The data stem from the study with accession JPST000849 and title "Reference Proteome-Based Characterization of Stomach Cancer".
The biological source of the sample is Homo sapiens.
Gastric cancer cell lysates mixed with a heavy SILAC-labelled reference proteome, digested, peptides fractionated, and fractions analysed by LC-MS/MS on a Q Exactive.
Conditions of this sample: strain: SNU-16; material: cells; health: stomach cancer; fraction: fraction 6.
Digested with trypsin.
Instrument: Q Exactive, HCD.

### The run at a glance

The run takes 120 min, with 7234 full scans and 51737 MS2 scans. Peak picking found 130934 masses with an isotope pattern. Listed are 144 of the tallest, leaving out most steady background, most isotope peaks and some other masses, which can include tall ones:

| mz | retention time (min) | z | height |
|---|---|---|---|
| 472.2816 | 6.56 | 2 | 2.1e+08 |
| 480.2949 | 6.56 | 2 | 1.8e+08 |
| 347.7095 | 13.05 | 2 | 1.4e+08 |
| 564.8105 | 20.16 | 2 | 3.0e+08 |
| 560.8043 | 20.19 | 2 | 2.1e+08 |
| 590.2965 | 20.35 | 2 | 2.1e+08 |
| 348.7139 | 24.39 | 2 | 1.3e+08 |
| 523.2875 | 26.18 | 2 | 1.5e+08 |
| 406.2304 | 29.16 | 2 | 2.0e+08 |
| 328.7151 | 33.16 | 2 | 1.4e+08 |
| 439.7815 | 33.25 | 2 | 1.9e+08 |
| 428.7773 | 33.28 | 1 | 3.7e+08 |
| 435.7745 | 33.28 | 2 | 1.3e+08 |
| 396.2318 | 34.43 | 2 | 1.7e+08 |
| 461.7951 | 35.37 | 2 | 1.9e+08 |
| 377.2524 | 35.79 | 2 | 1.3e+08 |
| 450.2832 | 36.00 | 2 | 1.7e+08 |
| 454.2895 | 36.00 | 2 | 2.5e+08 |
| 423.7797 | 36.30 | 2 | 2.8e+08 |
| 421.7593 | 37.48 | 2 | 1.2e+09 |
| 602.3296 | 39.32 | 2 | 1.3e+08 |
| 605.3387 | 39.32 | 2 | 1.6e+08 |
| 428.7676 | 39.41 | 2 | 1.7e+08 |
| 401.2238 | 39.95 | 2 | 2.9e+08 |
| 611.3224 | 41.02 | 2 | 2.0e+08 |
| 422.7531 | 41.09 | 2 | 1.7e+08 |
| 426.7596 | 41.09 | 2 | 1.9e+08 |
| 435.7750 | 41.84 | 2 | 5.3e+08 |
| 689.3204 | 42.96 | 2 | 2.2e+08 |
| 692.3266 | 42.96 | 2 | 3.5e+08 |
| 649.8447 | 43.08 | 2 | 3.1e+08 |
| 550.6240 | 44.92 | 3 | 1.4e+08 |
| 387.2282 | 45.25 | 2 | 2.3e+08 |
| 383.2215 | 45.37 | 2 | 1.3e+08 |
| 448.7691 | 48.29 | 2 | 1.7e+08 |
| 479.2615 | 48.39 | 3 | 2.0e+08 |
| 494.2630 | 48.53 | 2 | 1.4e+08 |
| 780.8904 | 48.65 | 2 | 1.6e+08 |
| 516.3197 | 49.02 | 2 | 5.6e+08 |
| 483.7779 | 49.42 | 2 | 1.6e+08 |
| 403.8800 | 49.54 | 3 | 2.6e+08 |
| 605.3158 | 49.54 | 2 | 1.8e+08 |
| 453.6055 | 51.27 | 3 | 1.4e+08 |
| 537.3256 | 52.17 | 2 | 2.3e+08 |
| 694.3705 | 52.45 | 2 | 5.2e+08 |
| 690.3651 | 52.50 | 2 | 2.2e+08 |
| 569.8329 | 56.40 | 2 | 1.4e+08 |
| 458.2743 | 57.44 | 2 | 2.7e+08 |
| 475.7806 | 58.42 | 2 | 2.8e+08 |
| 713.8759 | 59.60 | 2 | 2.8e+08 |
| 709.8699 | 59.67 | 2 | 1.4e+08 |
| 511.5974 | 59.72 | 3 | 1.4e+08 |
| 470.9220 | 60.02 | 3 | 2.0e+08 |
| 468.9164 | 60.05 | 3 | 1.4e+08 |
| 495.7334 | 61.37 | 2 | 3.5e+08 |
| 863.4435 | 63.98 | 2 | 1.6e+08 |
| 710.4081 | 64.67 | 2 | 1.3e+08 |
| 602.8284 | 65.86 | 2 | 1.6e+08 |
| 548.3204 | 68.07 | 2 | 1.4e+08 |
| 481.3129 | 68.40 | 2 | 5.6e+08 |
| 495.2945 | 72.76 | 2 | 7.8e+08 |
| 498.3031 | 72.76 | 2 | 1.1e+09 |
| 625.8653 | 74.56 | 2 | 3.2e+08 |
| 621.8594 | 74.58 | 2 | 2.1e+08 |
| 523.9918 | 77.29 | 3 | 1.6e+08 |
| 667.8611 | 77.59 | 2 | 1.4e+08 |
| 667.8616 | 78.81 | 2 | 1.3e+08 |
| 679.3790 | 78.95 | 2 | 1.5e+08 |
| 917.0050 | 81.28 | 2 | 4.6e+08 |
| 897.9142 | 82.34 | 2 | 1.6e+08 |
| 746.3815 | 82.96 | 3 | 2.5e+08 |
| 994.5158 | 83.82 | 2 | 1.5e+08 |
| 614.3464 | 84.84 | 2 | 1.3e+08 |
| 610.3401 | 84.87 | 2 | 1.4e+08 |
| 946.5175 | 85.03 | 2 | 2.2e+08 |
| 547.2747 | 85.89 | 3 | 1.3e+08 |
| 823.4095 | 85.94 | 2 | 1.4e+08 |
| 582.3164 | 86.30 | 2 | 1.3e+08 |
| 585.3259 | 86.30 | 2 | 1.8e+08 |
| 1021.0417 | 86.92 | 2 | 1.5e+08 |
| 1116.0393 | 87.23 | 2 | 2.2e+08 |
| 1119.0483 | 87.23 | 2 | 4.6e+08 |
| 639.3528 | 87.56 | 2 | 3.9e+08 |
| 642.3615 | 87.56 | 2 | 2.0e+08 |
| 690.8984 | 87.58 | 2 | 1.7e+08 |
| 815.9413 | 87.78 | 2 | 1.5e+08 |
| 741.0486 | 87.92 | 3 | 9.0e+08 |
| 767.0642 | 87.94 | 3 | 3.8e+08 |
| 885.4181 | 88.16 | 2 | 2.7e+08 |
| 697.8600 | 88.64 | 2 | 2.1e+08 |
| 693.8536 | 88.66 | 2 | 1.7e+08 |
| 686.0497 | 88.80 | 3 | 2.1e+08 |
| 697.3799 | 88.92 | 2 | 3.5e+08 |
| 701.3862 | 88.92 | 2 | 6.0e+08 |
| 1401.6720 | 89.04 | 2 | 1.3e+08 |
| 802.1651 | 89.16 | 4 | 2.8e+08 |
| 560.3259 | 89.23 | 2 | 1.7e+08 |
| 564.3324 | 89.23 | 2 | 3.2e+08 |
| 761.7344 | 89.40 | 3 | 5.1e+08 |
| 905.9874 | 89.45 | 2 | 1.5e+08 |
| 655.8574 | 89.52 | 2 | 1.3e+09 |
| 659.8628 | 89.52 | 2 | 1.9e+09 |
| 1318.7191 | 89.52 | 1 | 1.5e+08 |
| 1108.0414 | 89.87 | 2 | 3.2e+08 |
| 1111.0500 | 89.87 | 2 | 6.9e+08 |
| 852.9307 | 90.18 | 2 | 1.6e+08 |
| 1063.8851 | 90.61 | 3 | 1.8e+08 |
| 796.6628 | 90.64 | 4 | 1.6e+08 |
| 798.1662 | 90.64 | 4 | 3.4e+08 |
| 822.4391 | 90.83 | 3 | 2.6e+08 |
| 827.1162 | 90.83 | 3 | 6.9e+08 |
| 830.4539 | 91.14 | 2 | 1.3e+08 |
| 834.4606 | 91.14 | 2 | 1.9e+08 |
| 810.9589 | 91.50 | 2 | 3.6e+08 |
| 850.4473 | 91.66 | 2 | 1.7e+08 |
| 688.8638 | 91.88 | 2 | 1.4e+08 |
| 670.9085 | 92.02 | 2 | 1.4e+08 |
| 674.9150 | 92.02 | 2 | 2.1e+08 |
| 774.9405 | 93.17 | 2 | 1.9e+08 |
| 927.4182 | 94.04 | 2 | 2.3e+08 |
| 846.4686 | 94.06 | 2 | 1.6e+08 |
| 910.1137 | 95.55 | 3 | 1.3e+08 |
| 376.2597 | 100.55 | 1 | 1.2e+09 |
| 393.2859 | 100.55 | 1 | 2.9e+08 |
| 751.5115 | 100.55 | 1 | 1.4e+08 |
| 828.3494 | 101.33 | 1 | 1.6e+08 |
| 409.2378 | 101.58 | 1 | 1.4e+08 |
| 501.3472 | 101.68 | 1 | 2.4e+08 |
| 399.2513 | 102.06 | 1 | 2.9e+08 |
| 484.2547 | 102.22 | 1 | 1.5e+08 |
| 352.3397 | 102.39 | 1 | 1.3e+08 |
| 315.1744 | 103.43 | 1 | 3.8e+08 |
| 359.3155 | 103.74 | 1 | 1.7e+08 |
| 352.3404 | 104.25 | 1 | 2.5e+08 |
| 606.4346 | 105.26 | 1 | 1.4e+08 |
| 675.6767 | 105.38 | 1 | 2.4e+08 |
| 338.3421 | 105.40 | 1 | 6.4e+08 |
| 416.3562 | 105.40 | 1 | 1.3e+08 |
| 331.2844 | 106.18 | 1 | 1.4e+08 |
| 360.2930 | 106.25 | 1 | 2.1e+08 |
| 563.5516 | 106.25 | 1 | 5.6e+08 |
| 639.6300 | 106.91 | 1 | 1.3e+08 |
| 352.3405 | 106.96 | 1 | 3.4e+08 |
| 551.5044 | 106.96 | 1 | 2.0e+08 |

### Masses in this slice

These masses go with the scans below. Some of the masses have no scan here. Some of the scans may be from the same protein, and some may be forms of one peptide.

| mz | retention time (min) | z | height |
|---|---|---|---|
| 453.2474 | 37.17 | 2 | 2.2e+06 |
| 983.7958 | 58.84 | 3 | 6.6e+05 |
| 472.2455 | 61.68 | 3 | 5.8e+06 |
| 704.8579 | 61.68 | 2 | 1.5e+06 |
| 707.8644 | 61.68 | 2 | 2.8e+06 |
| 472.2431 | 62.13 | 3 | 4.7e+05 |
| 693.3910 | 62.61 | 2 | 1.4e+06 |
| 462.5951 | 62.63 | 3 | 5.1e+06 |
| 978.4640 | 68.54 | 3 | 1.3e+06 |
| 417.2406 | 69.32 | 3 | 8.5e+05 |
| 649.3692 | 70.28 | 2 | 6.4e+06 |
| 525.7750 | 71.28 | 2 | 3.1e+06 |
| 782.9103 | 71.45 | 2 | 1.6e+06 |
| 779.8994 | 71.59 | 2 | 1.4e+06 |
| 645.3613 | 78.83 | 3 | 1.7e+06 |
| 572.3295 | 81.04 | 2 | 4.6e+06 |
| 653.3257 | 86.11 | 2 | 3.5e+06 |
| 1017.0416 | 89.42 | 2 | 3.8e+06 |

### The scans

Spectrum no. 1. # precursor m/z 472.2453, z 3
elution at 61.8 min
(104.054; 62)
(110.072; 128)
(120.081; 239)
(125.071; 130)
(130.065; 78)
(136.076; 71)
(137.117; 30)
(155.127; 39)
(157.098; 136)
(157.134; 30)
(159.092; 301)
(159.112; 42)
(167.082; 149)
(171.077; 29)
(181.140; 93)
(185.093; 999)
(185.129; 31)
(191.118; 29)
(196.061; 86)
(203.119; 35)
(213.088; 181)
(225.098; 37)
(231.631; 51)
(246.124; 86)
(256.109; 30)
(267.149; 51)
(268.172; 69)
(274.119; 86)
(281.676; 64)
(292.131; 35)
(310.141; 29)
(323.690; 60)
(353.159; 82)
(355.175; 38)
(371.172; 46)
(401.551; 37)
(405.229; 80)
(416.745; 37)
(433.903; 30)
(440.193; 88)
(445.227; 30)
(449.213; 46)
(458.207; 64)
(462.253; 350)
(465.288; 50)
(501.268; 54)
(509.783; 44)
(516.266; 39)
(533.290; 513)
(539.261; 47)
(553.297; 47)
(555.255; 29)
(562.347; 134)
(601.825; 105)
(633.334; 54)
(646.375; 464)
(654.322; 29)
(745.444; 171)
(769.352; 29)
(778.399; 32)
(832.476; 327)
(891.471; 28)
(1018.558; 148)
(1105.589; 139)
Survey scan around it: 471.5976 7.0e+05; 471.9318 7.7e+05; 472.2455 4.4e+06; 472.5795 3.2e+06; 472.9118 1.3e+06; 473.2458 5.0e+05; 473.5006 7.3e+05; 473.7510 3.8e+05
Peak labels: {"110.072": "H immonium", "157.134": "int LA-CO", "159.092": "W immonium", "181.140": "y1", "185.093": "a2", "185.129": "int LA", "203.119": "y3²⁺", "213.088": "b2", "225.098": "int HS", "231.631": "y4²⁺", "246.124": "int SW-CO", "256.109": "int SW-H2O", "267.149": "y5²⁺", "268.172": "y2", "274.119": "int SW", "292.131": "b3-H2O", "310.141": "b3", "323.690": "y6²⁺", "353.159": "int AGHS", "371.172": "int PSW", "401.551": "y11³⁺", "405.229": "y3", "416.745": "y8²⁺", "433.903": "y12³⁺", "445.227": "y4-NH3", "458.207": "int PSWS", "462.253": "y4", "501.268": "y9-NH3²⁺", "509.783": "y9²⁺", "516.266": "y5-NH3", "533.290": "y5", "553.297": "y10²⁺", "555.255": "int PPSWS", "601.825": "y11²⁺", "646.375": "y6", "745.444": "y7", "769.352": "b7", "832.476": "y8", "1018.558": "y9", "1105.589": "y10"}
Possible sequences:
1. DPPSWSVLAGHSR(+6)	very high

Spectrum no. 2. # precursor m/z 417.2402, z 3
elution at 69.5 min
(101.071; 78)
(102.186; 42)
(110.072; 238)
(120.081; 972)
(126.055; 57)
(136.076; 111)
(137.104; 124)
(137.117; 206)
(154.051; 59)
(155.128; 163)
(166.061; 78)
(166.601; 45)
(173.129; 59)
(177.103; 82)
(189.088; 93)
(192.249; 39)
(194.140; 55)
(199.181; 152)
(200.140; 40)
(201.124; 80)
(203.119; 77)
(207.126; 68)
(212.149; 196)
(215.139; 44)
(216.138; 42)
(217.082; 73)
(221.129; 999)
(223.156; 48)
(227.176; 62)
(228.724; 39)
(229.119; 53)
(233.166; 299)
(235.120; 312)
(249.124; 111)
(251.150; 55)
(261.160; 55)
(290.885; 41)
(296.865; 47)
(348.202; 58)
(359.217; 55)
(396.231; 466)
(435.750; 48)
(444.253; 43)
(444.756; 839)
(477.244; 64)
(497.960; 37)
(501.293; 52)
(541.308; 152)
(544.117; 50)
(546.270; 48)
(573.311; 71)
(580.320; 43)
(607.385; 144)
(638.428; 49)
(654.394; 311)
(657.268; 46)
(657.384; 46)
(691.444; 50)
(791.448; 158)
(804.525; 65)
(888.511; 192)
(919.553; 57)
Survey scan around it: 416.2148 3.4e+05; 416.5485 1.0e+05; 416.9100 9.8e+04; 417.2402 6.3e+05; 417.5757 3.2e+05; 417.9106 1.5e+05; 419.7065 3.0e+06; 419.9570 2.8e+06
Peak labels: {"110.072": "H immonium", "120.081": "F immonium", "137.117": "y1-H2O", "155.128": "y1", "173.129": "int SL-CO", "189.088": "int ES-CO", "194.140": "y2-H2O", "201.124": "int SL", "207.126": "int PH-CO", "212.149": "y2", "217.082": "int ES", "221.129": "a2", "223.156": "int HL-CO", "233.166": "int FI-CO", "235.120": "int PH", "249.124": "b2", "251.150": "int HL", "261.160": "int FI", "348.202": "int IPH", "396.231": "y7²⁺", "435.750": "y8-H2O²⁺", "444.756": "y8²⁺", "477.244": "int PHLE", "541.308": "y5", "654.394": "y6", "791.448": "y7", "888.511": "y8"}
Possible sequences:
1. TFIPHLESLGK(+8)	very high

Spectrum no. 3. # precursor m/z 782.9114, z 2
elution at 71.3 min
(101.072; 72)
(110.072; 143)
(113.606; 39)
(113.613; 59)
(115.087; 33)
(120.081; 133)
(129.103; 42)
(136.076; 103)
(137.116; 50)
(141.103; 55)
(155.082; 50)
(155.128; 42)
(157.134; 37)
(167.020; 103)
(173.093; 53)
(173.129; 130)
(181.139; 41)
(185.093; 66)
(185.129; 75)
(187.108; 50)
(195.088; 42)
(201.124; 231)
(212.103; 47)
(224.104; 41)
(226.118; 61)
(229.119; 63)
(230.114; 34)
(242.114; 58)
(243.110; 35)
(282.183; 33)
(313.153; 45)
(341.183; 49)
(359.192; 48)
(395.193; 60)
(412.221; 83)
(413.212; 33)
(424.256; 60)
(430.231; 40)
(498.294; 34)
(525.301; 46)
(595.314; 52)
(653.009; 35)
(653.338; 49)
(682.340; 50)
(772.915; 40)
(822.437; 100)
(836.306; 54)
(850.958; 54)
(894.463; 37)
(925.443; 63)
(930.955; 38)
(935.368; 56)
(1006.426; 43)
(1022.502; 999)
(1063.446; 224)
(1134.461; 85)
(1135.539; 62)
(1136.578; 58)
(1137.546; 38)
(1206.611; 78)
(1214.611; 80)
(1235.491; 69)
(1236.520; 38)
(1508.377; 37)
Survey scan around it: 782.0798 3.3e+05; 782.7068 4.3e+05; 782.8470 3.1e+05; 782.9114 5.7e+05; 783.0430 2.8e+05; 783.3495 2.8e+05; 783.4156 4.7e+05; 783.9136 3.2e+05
Peak labels: {"155.082": "b2-H2O", "173.093": "b2", "181.139": "y1", "242.114": "b3-H2O", "282.183": "y2", "341.183": "b4-H2O", "359.192": "b4", "412.221": "b5-H2O", "430.231": "b5", "525.301": "b6-H2O", "595.314": "y5", "653.338": "y12²⁺", "682.340": "y6", "925.443": "y8", "1022.502": "y9", "1136.578": "b12-H2O", "1206.611": "y11"}
Possible sequences:
1. ATSVALPGWSPSETR(+6)	very high

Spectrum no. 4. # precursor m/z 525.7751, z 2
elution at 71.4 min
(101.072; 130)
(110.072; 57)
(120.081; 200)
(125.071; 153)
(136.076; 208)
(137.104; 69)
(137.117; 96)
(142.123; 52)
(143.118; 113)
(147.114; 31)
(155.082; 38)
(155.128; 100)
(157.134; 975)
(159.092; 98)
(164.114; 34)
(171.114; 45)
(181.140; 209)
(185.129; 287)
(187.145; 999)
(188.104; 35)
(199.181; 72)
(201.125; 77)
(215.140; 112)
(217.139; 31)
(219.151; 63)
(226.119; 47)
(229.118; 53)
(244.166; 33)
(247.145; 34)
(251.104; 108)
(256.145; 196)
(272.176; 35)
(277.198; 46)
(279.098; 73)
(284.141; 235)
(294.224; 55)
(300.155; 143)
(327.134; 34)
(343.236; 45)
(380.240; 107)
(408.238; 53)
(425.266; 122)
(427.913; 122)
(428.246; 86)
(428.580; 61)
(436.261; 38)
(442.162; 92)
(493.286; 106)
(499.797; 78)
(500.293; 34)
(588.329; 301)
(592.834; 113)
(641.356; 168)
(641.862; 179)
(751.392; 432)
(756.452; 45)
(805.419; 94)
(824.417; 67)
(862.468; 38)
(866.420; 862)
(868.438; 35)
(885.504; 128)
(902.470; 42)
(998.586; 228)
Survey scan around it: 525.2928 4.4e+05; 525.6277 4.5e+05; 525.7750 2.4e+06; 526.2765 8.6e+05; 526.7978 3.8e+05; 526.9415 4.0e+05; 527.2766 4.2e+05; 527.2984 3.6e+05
Peak labels: {"136.076": "Y immonium", "157.134": "a2", "164.114": "y1-NH3", "181.140": "y1", "185.129": "b2", "201.125": "int LD-CO", "229.118": "int LD", "251.104": "int DY-CO", "277.198": "y2-NH3", "279.098": "int DY", "294.224": "y2", "300.155": "b3", "327.134": "int YY", "408.238": "y3-NH3", "425.266": "y3", "442.162": "int DYY", "588.329": "y4", "751.392": "y5", "866.420": "y6"}
Possible sequences:
1. ALDYYMLR(+6)	very high

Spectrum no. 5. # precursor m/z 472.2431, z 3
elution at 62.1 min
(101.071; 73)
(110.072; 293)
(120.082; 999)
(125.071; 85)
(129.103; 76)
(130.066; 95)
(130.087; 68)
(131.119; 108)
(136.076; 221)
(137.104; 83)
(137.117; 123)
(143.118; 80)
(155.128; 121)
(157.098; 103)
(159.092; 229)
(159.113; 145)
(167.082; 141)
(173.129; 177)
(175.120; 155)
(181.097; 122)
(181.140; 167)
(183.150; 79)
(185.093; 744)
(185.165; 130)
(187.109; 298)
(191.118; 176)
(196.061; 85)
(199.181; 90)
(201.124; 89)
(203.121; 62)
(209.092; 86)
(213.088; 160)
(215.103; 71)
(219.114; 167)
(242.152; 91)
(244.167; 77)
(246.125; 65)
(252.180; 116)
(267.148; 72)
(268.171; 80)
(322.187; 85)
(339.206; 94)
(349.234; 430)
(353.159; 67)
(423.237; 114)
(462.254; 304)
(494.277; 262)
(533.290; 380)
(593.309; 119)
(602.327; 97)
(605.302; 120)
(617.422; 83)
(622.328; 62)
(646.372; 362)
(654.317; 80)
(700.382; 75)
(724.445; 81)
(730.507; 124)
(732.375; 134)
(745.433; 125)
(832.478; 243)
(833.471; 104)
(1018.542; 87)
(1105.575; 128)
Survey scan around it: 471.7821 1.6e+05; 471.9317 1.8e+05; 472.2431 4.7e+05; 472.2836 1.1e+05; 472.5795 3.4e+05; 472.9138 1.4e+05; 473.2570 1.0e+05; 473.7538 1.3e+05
The same precursor as scan 1 and at about the same time. The peaks in common include that scan's y4, y5, y5²⁺, y6, y7, y8, y9 and y10.
Peak labels: {"110.072": "H immonium", "159.092": "W immonium", "181.140": "y1", "185.093": "a2", "203.121": "y3²⁺", "213.088": "b2", "242.152": "int LAG", "267.148": "y5²⁺", "268.171": "y2", "353.159": "int AGHS", "462.254": "y4", "533.290": "y5", "593.309": "y11-NH3²⁺", "646.372": "y6", "745.433": "y7", "832.478": "y8", "1018.542": "y9", "1105.575": "y10"}
Possible sequences:
1. DPPSWSVLAGHSR(+6)	very high

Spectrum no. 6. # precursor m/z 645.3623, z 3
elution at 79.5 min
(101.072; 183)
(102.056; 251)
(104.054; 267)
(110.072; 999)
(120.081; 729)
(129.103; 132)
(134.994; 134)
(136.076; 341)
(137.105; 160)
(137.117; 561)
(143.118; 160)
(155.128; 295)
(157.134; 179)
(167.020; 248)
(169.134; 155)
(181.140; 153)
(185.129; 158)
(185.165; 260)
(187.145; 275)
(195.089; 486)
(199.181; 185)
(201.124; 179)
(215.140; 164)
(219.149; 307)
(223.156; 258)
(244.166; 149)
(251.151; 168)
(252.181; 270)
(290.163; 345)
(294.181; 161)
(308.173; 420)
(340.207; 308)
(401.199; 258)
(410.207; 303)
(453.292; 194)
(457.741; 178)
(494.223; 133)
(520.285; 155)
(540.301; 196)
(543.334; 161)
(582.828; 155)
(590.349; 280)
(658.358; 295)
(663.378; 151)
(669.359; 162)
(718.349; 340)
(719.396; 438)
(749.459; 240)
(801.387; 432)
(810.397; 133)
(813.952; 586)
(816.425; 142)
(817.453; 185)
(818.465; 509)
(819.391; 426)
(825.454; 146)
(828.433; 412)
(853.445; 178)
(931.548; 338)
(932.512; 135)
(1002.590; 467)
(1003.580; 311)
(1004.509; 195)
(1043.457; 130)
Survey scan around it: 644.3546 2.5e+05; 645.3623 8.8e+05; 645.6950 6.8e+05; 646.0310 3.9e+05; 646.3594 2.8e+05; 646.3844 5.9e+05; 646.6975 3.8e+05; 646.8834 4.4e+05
Peak labels: {"102.056": "E immonium", "110.072": "H immonium", "137.117": "y1-H2O", "155.128": "y1", "157.134": "int IA-CO", "185.129": "int IA", "187.145": "int TI-CO", "195.089": "b2", "215.140": "int TI", "223.156": "int HI-CO", "251.151": "int HI", "290.163": "b3-H2O", "308.173": "b3", "340.207": "y3", "401.199": "b8-H2O²⁺", "410.207": "b8²⁺", "453.292": "y4", "457.741": "b9-H2O²⁺", "590.349": "y5", "718.349": "b7", "719.396": "y6", "801.387": "b8-H2O", "813.952": "y15²⁺", "818.465": "y7", "819.391": "b8", "931.548": "y8", "1002.590": "y9"}
Possible sequences:
1. HGLPPSETIAIVEHINAK(+8)	very high

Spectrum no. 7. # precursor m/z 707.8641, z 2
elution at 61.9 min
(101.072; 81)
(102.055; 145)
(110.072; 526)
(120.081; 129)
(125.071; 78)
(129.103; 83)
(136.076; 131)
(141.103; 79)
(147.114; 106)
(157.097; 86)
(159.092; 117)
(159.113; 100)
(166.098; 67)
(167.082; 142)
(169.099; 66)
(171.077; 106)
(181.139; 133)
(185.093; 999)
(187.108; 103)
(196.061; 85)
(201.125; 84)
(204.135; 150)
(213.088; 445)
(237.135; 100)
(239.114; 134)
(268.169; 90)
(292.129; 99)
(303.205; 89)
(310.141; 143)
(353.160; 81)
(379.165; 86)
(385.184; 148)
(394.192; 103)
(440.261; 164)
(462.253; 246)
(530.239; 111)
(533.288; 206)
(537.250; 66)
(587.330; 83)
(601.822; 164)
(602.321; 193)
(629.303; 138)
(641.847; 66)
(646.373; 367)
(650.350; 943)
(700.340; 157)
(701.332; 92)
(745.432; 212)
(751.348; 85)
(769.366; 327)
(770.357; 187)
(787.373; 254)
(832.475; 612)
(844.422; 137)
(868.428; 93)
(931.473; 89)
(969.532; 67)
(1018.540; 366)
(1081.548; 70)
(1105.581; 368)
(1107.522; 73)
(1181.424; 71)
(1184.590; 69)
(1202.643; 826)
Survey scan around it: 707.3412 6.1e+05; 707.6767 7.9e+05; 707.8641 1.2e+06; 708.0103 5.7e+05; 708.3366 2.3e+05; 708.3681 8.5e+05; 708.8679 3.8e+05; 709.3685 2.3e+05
Same neutral mass as scan 1, at another charge and at about the same time. Shared peaks include scan 1's y4, y5, y6, y7, y8, y9, y10 and y11²⁺.
Peak labels: {"110.072": "H immonium", "159.092": "W immonium", "159.113": "int SV-CO", "169.099": "int SV-H2O", "181.139": "y1", "185.093": "a2", "187.108": "int SV", "213.088": "b2", "268.169": "y2", "292.129": "b3-H2O", "310.141": "b3", "353.160": "int AGHS", "379.165": "b4-H2O", "462.253": "y4", "533.288": "y5", "601.822": "y11²⁺", "602.321": "y11²⁺ M+1", "641.847": "y12-NH3²⁺", "646.373": "y6", "650.350": "y12²⁺", "745.432": "y7", "751.348": "b7-H2O", "769.366": "b7", "832.475": "y8", "1018.540": "y9", "1105.581": "y10", "1202.643": "y11"}
Possible sequences:
1. DPPSWSVLAGHSR(+6)	very high

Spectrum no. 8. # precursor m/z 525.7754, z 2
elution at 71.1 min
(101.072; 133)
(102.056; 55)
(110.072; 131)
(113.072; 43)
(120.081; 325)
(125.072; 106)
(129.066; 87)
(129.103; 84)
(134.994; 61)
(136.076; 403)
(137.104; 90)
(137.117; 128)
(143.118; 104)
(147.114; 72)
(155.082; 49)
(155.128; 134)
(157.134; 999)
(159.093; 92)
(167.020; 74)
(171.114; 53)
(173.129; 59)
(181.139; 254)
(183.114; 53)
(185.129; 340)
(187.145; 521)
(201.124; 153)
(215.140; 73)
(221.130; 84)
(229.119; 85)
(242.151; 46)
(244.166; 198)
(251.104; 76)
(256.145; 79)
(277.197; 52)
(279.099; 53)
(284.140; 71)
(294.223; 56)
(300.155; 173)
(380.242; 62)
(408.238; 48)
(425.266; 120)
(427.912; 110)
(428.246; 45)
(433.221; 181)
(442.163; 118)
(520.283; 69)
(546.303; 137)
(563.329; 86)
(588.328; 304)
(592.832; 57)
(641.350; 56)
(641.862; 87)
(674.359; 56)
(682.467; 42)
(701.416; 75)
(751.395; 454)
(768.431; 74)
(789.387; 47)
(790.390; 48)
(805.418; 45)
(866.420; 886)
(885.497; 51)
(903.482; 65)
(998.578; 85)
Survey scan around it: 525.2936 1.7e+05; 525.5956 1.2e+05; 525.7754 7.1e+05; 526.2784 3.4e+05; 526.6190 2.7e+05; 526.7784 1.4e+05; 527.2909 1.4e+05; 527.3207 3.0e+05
Same precursor as scan 4 and at about the same time. The peaks in common include scan 4's b2, b3, y1, y2, y3, y4, y5 and y6.
Peak labels: {"136.076": "Y immonium", "157.134": "a2", "181.139": "y1", "185.129": "b2", "201.124": "int LD-CO", "229.119": "int LD", "251.104": "int DY-CO", "277.197": "y2-NH3", "279.099": "int DY", "294.223": "y2", "300.155": "b3", "408.238": "y3-NH3", "425.266": "y3", "442.163": "int DYY", "588.328": "y4", "751.395": "y5", "866.420": "y6"}
Possible sequences:
1. ALDYYMLR(+6)	very high

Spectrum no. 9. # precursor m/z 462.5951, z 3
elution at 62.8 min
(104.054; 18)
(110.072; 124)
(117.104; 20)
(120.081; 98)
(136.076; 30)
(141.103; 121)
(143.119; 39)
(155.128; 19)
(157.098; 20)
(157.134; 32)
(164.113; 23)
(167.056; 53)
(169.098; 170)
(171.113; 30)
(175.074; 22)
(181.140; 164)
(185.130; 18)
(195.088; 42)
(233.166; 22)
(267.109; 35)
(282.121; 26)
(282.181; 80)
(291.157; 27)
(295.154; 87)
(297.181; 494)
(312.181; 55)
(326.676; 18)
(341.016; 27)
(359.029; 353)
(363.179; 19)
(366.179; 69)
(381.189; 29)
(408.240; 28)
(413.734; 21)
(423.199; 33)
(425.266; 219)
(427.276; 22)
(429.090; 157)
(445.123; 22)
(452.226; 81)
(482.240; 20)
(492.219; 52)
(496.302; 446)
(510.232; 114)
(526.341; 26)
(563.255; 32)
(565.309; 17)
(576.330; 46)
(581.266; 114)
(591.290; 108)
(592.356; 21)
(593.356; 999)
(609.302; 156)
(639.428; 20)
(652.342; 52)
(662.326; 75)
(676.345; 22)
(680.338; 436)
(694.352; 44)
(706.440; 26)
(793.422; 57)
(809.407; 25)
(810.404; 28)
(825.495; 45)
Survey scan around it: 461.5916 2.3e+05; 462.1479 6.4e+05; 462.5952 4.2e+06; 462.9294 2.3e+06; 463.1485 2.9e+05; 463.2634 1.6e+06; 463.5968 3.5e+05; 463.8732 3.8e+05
Peak labels: {"104.054": "M immonium", "110.072": "H immonium", "141.103": "int PA-CO", "143.119": "int VA-CO", "157.134": "int AL-CO", "164.113": "y1-NH3", "169.098": "int PA", "171.113": "int VA", "181.140": "y1", "185.130": "int AL", "195.088": "int HG", "267.109": "int EH", "282.121": "int HGS", "282.181": "int ALP", "295.154": "y2-NH3", "297.181": "y5²⁺", "312.181": "y2", "366.179": "b3", "381.189": "int HGSV", "408.240": "y3-NH3", "423.199": "b4", "425.266": "y3", "482.240": "a5", "492.219": "b5-H2O", "496.302": "y4", "510.232": "b5", "576.330": "y5-NH3", "591.290": "b6-H2O", "593.356": "y5", "609.302": "b6", "652.342": "a7", "662.326": "b7-H2O", "680.338": "b7", "706.440": "y6", "793.422": "b8"}
Possible sequences:
1. VEHGSVALPAIMR(+6)	very high

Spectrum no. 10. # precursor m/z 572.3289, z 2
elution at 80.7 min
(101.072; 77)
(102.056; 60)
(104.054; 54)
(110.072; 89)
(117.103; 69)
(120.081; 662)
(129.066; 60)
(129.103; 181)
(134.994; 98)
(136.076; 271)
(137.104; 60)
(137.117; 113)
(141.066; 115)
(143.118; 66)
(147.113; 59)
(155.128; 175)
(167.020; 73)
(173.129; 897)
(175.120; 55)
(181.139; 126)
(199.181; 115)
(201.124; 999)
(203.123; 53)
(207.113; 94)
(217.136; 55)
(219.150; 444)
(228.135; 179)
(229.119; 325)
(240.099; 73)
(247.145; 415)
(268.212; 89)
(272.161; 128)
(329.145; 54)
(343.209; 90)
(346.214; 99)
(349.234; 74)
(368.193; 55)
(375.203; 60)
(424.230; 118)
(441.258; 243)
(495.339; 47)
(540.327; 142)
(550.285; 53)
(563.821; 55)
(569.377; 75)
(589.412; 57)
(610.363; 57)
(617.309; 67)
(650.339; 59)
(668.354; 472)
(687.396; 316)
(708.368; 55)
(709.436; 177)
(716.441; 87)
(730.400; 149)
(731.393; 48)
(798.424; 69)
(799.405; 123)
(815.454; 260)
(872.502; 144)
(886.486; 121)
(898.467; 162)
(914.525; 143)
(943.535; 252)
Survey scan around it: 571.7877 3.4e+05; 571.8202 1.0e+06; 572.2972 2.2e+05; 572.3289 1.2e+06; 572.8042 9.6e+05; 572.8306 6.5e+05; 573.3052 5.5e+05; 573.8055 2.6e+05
Peak labels: {"136.076": "Y immonium", "137.117": "y1-H2O", "155.128": "y1", "173.129": "a2", "201.124": "b2", "268.212": "y2", "272.161": "b3", "329.145": "int VDN", "346.214": "y6-H2O²⁺", "495.339": "y4", "563.821": "p-NH3²⁺", "610.363": "y5", "709.436": "y6", "872.502": "y7", "943.535": "y8"}
Possible sequences:
1. SLAYVDNILK(+8)	very high

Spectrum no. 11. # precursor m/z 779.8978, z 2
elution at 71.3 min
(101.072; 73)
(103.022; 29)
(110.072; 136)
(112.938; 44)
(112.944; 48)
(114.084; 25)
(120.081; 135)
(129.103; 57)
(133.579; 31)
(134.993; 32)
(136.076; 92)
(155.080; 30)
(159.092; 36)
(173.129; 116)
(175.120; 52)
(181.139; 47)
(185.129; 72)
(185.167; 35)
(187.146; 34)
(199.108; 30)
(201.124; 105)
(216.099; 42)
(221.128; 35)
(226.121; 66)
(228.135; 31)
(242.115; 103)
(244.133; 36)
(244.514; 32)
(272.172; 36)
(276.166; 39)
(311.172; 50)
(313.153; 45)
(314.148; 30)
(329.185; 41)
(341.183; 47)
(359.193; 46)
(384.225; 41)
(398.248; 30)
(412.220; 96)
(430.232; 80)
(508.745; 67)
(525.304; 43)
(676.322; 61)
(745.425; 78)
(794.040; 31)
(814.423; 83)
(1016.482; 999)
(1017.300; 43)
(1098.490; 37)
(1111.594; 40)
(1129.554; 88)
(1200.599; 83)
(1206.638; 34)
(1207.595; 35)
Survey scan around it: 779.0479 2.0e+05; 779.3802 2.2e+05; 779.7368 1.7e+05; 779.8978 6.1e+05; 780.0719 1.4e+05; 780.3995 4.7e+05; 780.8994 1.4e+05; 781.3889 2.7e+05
Compared with scan 3, this peptide measures about 6.03 Da lighter. Shared peaks include that scan's b4 and b5. Moved by the same mass: that scan's y6 to 676.322, y9 to 1016.482, y11 to 1200.599.
Peak labels: {"155.080": "b2-H2O", "159.092": "W immonium", "175.120": "y1", "185.129": "int AL", "242.115": "b3-H2O", "276.166": "y2", "341.183": "b4-H2O", "359.193": "b4", "412.220": "b5-H2O", "430.232": "b5", "508.745": "y9²⁺", "525.304": "b6-H2O", "676.322": "y6", "1016.482": "y9", "1129.554": "y10", "1200.599": "y11"}
Possible sequences:
1. ATSVALPGWSPSETR	high

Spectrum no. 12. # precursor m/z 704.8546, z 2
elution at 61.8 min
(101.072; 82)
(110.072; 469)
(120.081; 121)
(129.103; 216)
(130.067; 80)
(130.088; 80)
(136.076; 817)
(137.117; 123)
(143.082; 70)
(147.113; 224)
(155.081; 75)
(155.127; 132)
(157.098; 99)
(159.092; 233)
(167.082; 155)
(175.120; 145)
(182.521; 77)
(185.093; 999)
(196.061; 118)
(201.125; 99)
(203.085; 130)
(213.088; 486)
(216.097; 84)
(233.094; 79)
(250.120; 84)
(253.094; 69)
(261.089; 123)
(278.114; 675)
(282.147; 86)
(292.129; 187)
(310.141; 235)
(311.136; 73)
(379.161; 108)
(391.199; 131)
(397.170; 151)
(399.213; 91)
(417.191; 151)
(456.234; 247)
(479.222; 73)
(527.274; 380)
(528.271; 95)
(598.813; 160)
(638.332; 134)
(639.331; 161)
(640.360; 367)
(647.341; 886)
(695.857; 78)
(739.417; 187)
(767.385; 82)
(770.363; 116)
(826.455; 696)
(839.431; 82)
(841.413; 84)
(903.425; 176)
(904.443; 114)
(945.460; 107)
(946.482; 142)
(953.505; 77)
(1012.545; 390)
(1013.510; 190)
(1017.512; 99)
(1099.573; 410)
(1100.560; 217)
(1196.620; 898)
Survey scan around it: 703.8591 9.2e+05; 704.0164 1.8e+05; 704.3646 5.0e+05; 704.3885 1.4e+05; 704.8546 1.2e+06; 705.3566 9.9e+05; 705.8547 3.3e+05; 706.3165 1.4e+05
Compared with scan 5, this peptide measures about 6.01 Da lighter. Recurring here: that scan's b2. Moved by the same mass: that scan's y4 to 456.234, y5 to 527.274, y6 to 640.360, y7 to 739.417, y8 to 826.455.
Peak labels: {"110.072": "H immonium", "159.092": "W immonium", "175.120": "y1", "185.093": "a2", "213.088": "b2", "282.147": "a3", "292.129": "b3-H2O", "310.141": "b3", "379.161": "b4-H2O", "397.170": "b4", "399.213": "y3", "456.234": "y4", "527.274": "y5", "598.813": "y11²⁺", "638.332": "y12-H2O²⁺", "640.360": "y6", "647.341": "y12²⁺", "695.857": "p-H2O²⁺", "739.417": "y7", "826.455": "y8", "1012.545": "y9", "1099.573": "y10", "1196.620": "y11"}
Possible sequences:
1. DPPSWSVLAGHSR	very high

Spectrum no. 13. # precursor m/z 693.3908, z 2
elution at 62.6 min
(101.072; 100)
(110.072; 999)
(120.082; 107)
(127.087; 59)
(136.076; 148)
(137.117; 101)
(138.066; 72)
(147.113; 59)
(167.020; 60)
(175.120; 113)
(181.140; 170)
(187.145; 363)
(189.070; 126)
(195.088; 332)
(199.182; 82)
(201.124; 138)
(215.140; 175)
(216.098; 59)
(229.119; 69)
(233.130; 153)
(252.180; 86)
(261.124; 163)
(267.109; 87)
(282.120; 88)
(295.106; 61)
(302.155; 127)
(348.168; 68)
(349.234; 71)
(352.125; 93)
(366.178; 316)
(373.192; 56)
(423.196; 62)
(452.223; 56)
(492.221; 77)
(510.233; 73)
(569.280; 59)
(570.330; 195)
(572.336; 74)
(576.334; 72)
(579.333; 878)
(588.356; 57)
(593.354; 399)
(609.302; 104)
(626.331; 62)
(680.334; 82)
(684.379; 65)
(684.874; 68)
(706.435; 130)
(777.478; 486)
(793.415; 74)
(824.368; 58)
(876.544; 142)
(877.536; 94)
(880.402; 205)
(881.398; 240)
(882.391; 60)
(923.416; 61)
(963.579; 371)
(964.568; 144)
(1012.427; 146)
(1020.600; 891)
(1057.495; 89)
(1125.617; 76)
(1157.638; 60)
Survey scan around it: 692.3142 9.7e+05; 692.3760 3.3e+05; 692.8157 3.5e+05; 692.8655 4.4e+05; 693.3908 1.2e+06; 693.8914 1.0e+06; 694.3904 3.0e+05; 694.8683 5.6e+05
Same neutral mass as scan 9, in a different charge state and at about the same time. Recurring here: that scan's b4, b5, b6, b7, b8, y1, y5 and y6.
Peak labels: {"110.072": "H immonium", "181.140": "y1", "195.088": "int HG", "201.124": "a2", "229.119": "b2", "267.109": "int EH", "282.120": "int HGS", "348.168": "b3-H2O", "366.178": "b3", "423.196": "b4", "492.221": "b5-H2O", "510.233": "b5", "570.330": "y11-H2O²⁺", "576.334": "y5-NH3", "579.333": "y11²⁺", "593.354": "y5", "609.302": "b6", "680.334": "b7", "684.379": "p-H2O²⁺", "684.874": "p-NH3²⁺", "706.435": "y6", "777.478": "y7", "793.415": "b8", "876.544": "y8", "963.579": "y9", "1020.600": "y10"}
Possible sequences:
1. VEHGSVALPAIMR(+6)	very high

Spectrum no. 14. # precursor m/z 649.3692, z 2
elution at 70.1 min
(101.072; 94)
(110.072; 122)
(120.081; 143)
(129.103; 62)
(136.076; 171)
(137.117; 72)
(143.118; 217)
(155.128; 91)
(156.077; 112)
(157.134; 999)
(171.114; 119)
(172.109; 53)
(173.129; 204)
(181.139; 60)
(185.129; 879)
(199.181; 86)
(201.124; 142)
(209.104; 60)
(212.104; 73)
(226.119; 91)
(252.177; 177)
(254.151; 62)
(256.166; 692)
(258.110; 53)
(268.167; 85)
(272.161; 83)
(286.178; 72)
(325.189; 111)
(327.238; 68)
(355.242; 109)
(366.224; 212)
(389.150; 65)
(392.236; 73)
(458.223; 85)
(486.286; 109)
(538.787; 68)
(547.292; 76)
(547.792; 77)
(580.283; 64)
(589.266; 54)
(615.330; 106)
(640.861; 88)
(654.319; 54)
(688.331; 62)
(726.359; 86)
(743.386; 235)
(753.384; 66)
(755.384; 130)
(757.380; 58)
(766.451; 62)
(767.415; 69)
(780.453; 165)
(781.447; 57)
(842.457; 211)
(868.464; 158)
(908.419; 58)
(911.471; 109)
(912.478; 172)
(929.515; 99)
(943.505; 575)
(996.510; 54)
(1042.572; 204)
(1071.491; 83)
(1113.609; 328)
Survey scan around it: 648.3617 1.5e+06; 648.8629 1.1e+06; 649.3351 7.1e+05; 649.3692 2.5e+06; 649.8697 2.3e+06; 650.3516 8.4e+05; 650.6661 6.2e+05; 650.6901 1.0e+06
Peak labels: {"101.072": "Q immonium", "137.117": "y1-H2O", "143.118": "int AV-CO", "155.128": "y1", "157.134": "a2", "171.114": "int AV", "173.129": "int VT-CO", "185.129": "b2", "201.124": "int VT", "254.151": "int AVT-H2O", "256.166": "b3", "258.110": "int QE", "272.161": "int AVT", "355.242": "y3", "389.150": "int QEM", "486.286": "y4", "615.330": "y5", "640.861": "p-NH3²⁺", "726.359": "y6-NH3", "743.386": "y6", "842.457": "y7", "943.505": "b9", "1042.572": "b10", "1113.609": "y10"}
Possible sequences:
1. AIAVTVQEMVTK(+8)	very high

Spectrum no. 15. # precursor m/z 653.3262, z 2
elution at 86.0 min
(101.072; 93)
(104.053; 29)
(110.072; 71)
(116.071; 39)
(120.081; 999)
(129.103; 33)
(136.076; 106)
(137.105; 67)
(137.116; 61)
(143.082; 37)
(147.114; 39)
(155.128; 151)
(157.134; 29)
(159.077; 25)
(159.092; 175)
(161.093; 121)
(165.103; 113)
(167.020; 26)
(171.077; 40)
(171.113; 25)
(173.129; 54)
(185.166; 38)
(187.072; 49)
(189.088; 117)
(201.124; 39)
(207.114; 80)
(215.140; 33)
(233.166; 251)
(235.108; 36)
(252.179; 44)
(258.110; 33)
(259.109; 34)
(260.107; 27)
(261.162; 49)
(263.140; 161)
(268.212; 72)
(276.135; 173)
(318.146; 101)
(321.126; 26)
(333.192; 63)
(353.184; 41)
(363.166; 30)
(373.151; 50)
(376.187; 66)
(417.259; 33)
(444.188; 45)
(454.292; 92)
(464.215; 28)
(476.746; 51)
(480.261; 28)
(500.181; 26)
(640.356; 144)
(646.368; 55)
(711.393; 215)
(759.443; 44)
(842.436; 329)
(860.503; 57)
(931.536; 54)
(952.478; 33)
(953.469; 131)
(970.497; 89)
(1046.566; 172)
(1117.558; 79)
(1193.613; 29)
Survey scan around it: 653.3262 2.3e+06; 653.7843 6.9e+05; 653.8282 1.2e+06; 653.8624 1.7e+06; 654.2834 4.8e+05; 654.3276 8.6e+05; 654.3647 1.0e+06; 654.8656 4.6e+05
Peak labels: {"101.072": "Q immonium", "104.053": "M immonium", "120.081": "F immonium", "137.116": "y1-H2O", "155.128": "y1", "159.077": "int GE-CO", "159.092": "W immonium", "161.093": "a2", "171.077": "b2-H2O", "187.072": "int GE", "189.088": "b2", "207.114": "int SF-CO", "235.108": "int SF", "258.110": "int AGE", "260.107": "int QM", "268.212": "y2", "276.135": "int FQ", "318.146": "b3-H2O", "363.166": "int SFQ", "373.151": "int GEW", "444.188": "int AGEW", "454.292": "y3", "464.215": "b4", "476.746": "y8-H2O²⁺", "640.356": "y5", "711.393": "y6", "842.436": "y7", "952.478": "y8-H2O", "953.469": "y8-NH3", "970.497": "y8", "1117.558": "y9"}
Possible sequences:
1. TSFQMAGEWLK(+8)	very high

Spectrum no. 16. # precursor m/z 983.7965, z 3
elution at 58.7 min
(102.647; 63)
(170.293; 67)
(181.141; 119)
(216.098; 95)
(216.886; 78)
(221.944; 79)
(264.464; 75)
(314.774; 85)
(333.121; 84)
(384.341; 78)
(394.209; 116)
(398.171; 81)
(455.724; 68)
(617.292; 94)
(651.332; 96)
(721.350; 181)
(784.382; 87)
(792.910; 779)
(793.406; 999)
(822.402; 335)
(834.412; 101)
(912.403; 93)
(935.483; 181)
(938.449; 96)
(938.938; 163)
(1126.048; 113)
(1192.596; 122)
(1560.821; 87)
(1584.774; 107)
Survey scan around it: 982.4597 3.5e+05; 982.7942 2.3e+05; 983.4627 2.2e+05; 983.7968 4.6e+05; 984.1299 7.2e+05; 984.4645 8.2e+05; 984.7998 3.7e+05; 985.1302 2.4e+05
Peak labels: {"181.141": "y1", "216.098": "b3", "394.209": "int PPAQ", "617.292": "y5-NH3", "651.332": "y11-H2O²⁺", "721.350": "y6", "784.382": "y14-NH3²⁺", "792.910": "y14²⁺", "793.406": "y14²⁺ M+1", "822.402": "y7", "935.483": "y8", "938.449": "y17²⁺"}
Possible sequences:
1. SGASGPENFQVGSM(ox)PPAQQQITSGQMHR(+6)	high

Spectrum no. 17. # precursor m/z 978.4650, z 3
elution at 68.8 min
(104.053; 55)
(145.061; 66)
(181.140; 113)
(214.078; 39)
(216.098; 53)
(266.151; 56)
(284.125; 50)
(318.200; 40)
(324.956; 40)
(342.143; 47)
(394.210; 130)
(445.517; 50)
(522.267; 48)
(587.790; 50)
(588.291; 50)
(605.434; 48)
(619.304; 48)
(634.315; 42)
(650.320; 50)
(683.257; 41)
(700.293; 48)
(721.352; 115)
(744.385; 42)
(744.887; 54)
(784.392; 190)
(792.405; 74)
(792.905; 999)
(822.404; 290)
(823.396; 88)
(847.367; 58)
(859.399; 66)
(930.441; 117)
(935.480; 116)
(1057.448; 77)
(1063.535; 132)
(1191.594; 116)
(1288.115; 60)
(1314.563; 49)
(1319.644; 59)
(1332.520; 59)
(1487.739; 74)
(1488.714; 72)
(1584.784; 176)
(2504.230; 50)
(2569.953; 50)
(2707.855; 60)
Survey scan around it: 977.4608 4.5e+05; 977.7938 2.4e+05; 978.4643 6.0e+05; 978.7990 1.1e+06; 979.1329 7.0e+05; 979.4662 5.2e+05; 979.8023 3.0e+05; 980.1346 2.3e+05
Compared with scan 16, this peptide measures about 15.99 Da lighter. The peaks in common include scan 16's b3, y1, y6, y7, y8 and y14²⁺. Shifted by that mass, divided by the ion's charge: scan 16's y17²⁺ to 930.441.
Peak labels: {"104.053": "M immonium", "145.061": "b2", "181.140": "y1", "216.098": "b3", "266.151": "int PPA", "284.125": "int GPE", "318.200": "y2", "342.143": "b5-H2O", "394.210": "int PPAQ", "522.267": "int PPAQQ", "587.790": "y10-NH3²⁺", "588.291": "y10-NH3²⁺ M+1", "634.315": "y5", "683.257": "b8-NH3", "700.293": "b8", "721.352": "y6", "744.385": "y13²⁺", "744.887": "y13²⁺ M+1", "784.392": "y14-NH3²⁺", "792.905": "y14²⁺", "822.404": "y7", "847.367": "b9", "930.441": "y17²⁺", "935.480": "y8", "1057.448": "b11-NH3", "1063.535": "y9", "1191.594": "y10", "1319.644": "y11", "1487.739": "y13", "1584.784": "y14"}
Possible sequences:
1. SGASGPENFQVGSMPPAQQQITSGQMHR(+6)	very high

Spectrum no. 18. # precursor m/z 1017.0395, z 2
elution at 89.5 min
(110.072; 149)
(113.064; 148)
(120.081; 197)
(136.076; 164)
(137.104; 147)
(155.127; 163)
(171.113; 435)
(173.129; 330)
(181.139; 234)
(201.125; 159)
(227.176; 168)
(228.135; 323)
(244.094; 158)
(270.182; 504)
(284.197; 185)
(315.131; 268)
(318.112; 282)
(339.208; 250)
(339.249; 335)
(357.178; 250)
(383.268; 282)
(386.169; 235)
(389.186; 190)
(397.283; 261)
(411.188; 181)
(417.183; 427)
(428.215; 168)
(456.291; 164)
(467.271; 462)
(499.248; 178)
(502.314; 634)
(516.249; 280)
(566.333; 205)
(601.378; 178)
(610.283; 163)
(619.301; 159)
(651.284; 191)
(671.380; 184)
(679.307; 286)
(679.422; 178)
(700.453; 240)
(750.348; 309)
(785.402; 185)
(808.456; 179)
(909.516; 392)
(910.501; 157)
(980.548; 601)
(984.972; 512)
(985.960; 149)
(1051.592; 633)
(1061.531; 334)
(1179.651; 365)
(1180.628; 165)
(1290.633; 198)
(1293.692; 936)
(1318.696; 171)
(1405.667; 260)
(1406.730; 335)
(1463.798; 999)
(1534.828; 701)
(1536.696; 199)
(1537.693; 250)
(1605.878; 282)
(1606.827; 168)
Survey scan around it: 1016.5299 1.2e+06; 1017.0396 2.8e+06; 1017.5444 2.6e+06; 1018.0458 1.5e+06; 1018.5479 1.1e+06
Peak labels: {"171.113": "int GL", "181.139": "y1", "228.135": "b2", "244.094": "int NE", "315.131": "int NEA", "339.208": "y3", "357.178": "b3", "386.169": "int NEAA", "411.188": "b4-NH3", "428.215": "b4", "467.271": "y4", "499.248": "b5", "566.333": "y5", "610.283": "b7-NH3", "679.422": "y6", "808.456": "y7", "909.516": "y8", "980.548": "y9", "1051.592": "y10", "1179.651": "y11", "1293.692": "y12", "1463.798": "y14", "1534.828": "y15", "1605.878": "y16"}
Possible sequences:
1. LNEAAAGLNQAATELVQASR(+6)	very high

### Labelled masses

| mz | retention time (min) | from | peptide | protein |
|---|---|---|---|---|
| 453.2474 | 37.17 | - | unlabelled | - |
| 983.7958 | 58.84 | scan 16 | SGASGPENFQVGSM(ox)PPAQQQITSGQMHR(+6) | TLN1 |
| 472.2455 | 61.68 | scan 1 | DPPSWSVLAGHSR(+6) | TLN1 |
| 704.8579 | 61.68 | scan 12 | DPPSWSVLAGHSR | TLN1 |
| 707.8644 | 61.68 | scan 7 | DPPSWSVLAGHSR(+6) | TLN1 |
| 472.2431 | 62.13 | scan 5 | DPPSWSVLAGHSR(+6) | TLN1 |
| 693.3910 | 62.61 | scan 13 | VEHGSVALPAIMR(+6) | TLN1 |
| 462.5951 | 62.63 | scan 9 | VEHGSVALPAIMR(+6) | TLN1 |
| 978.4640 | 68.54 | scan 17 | SGASGPENFQVGSMPPAQQQITSGQMHR(+6) | TLN1 |
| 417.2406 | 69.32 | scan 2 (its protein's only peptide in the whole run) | TFIPHLESLGK(+8) | TFB2M (rests on one peptide) |
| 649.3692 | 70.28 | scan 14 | AIAVTVQEMVTK(+8) | TLN1 |
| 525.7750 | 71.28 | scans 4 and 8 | ALDYYMLR(+6) | TLN1 |
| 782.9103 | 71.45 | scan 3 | ATSVALPGWSPSETR(+6) | PKN2 |
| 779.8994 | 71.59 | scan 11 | ATSVALPGWSPSETR | PKN2 |
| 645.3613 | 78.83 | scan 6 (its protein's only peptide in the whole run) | HGLPPSETIAIVEHINAK(+8) | PLPBP (rests on one peptide) |
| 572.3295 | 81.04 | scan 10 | SLAYVDNILK(+8) | PKN2 |
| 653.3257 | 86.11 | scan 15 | TSFQMAGEWLK(+8) | XPO5 |
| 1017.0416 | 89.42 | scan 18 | LNEAAAGLNQAATELVQASR(+6) | TLN1 |

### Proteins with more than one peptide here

- Scans 1, 4, 5, 7, 8, 9, 12, 13, 14, 16, 17 and 18: 6 peptides of Talin-1 (TLN1, Q9Y490). These scans cover residues 67-74, 442-482, 1242-1261, 1626-1638 and 1863-1874 of its 2541 residues.
- Scans 3, 10 and 11: 2 peptides of Serine/threonine-protein kinase N2 (PKN2, Q16513). These scans cover residues 78-87 and 351-365 of its 984 residues.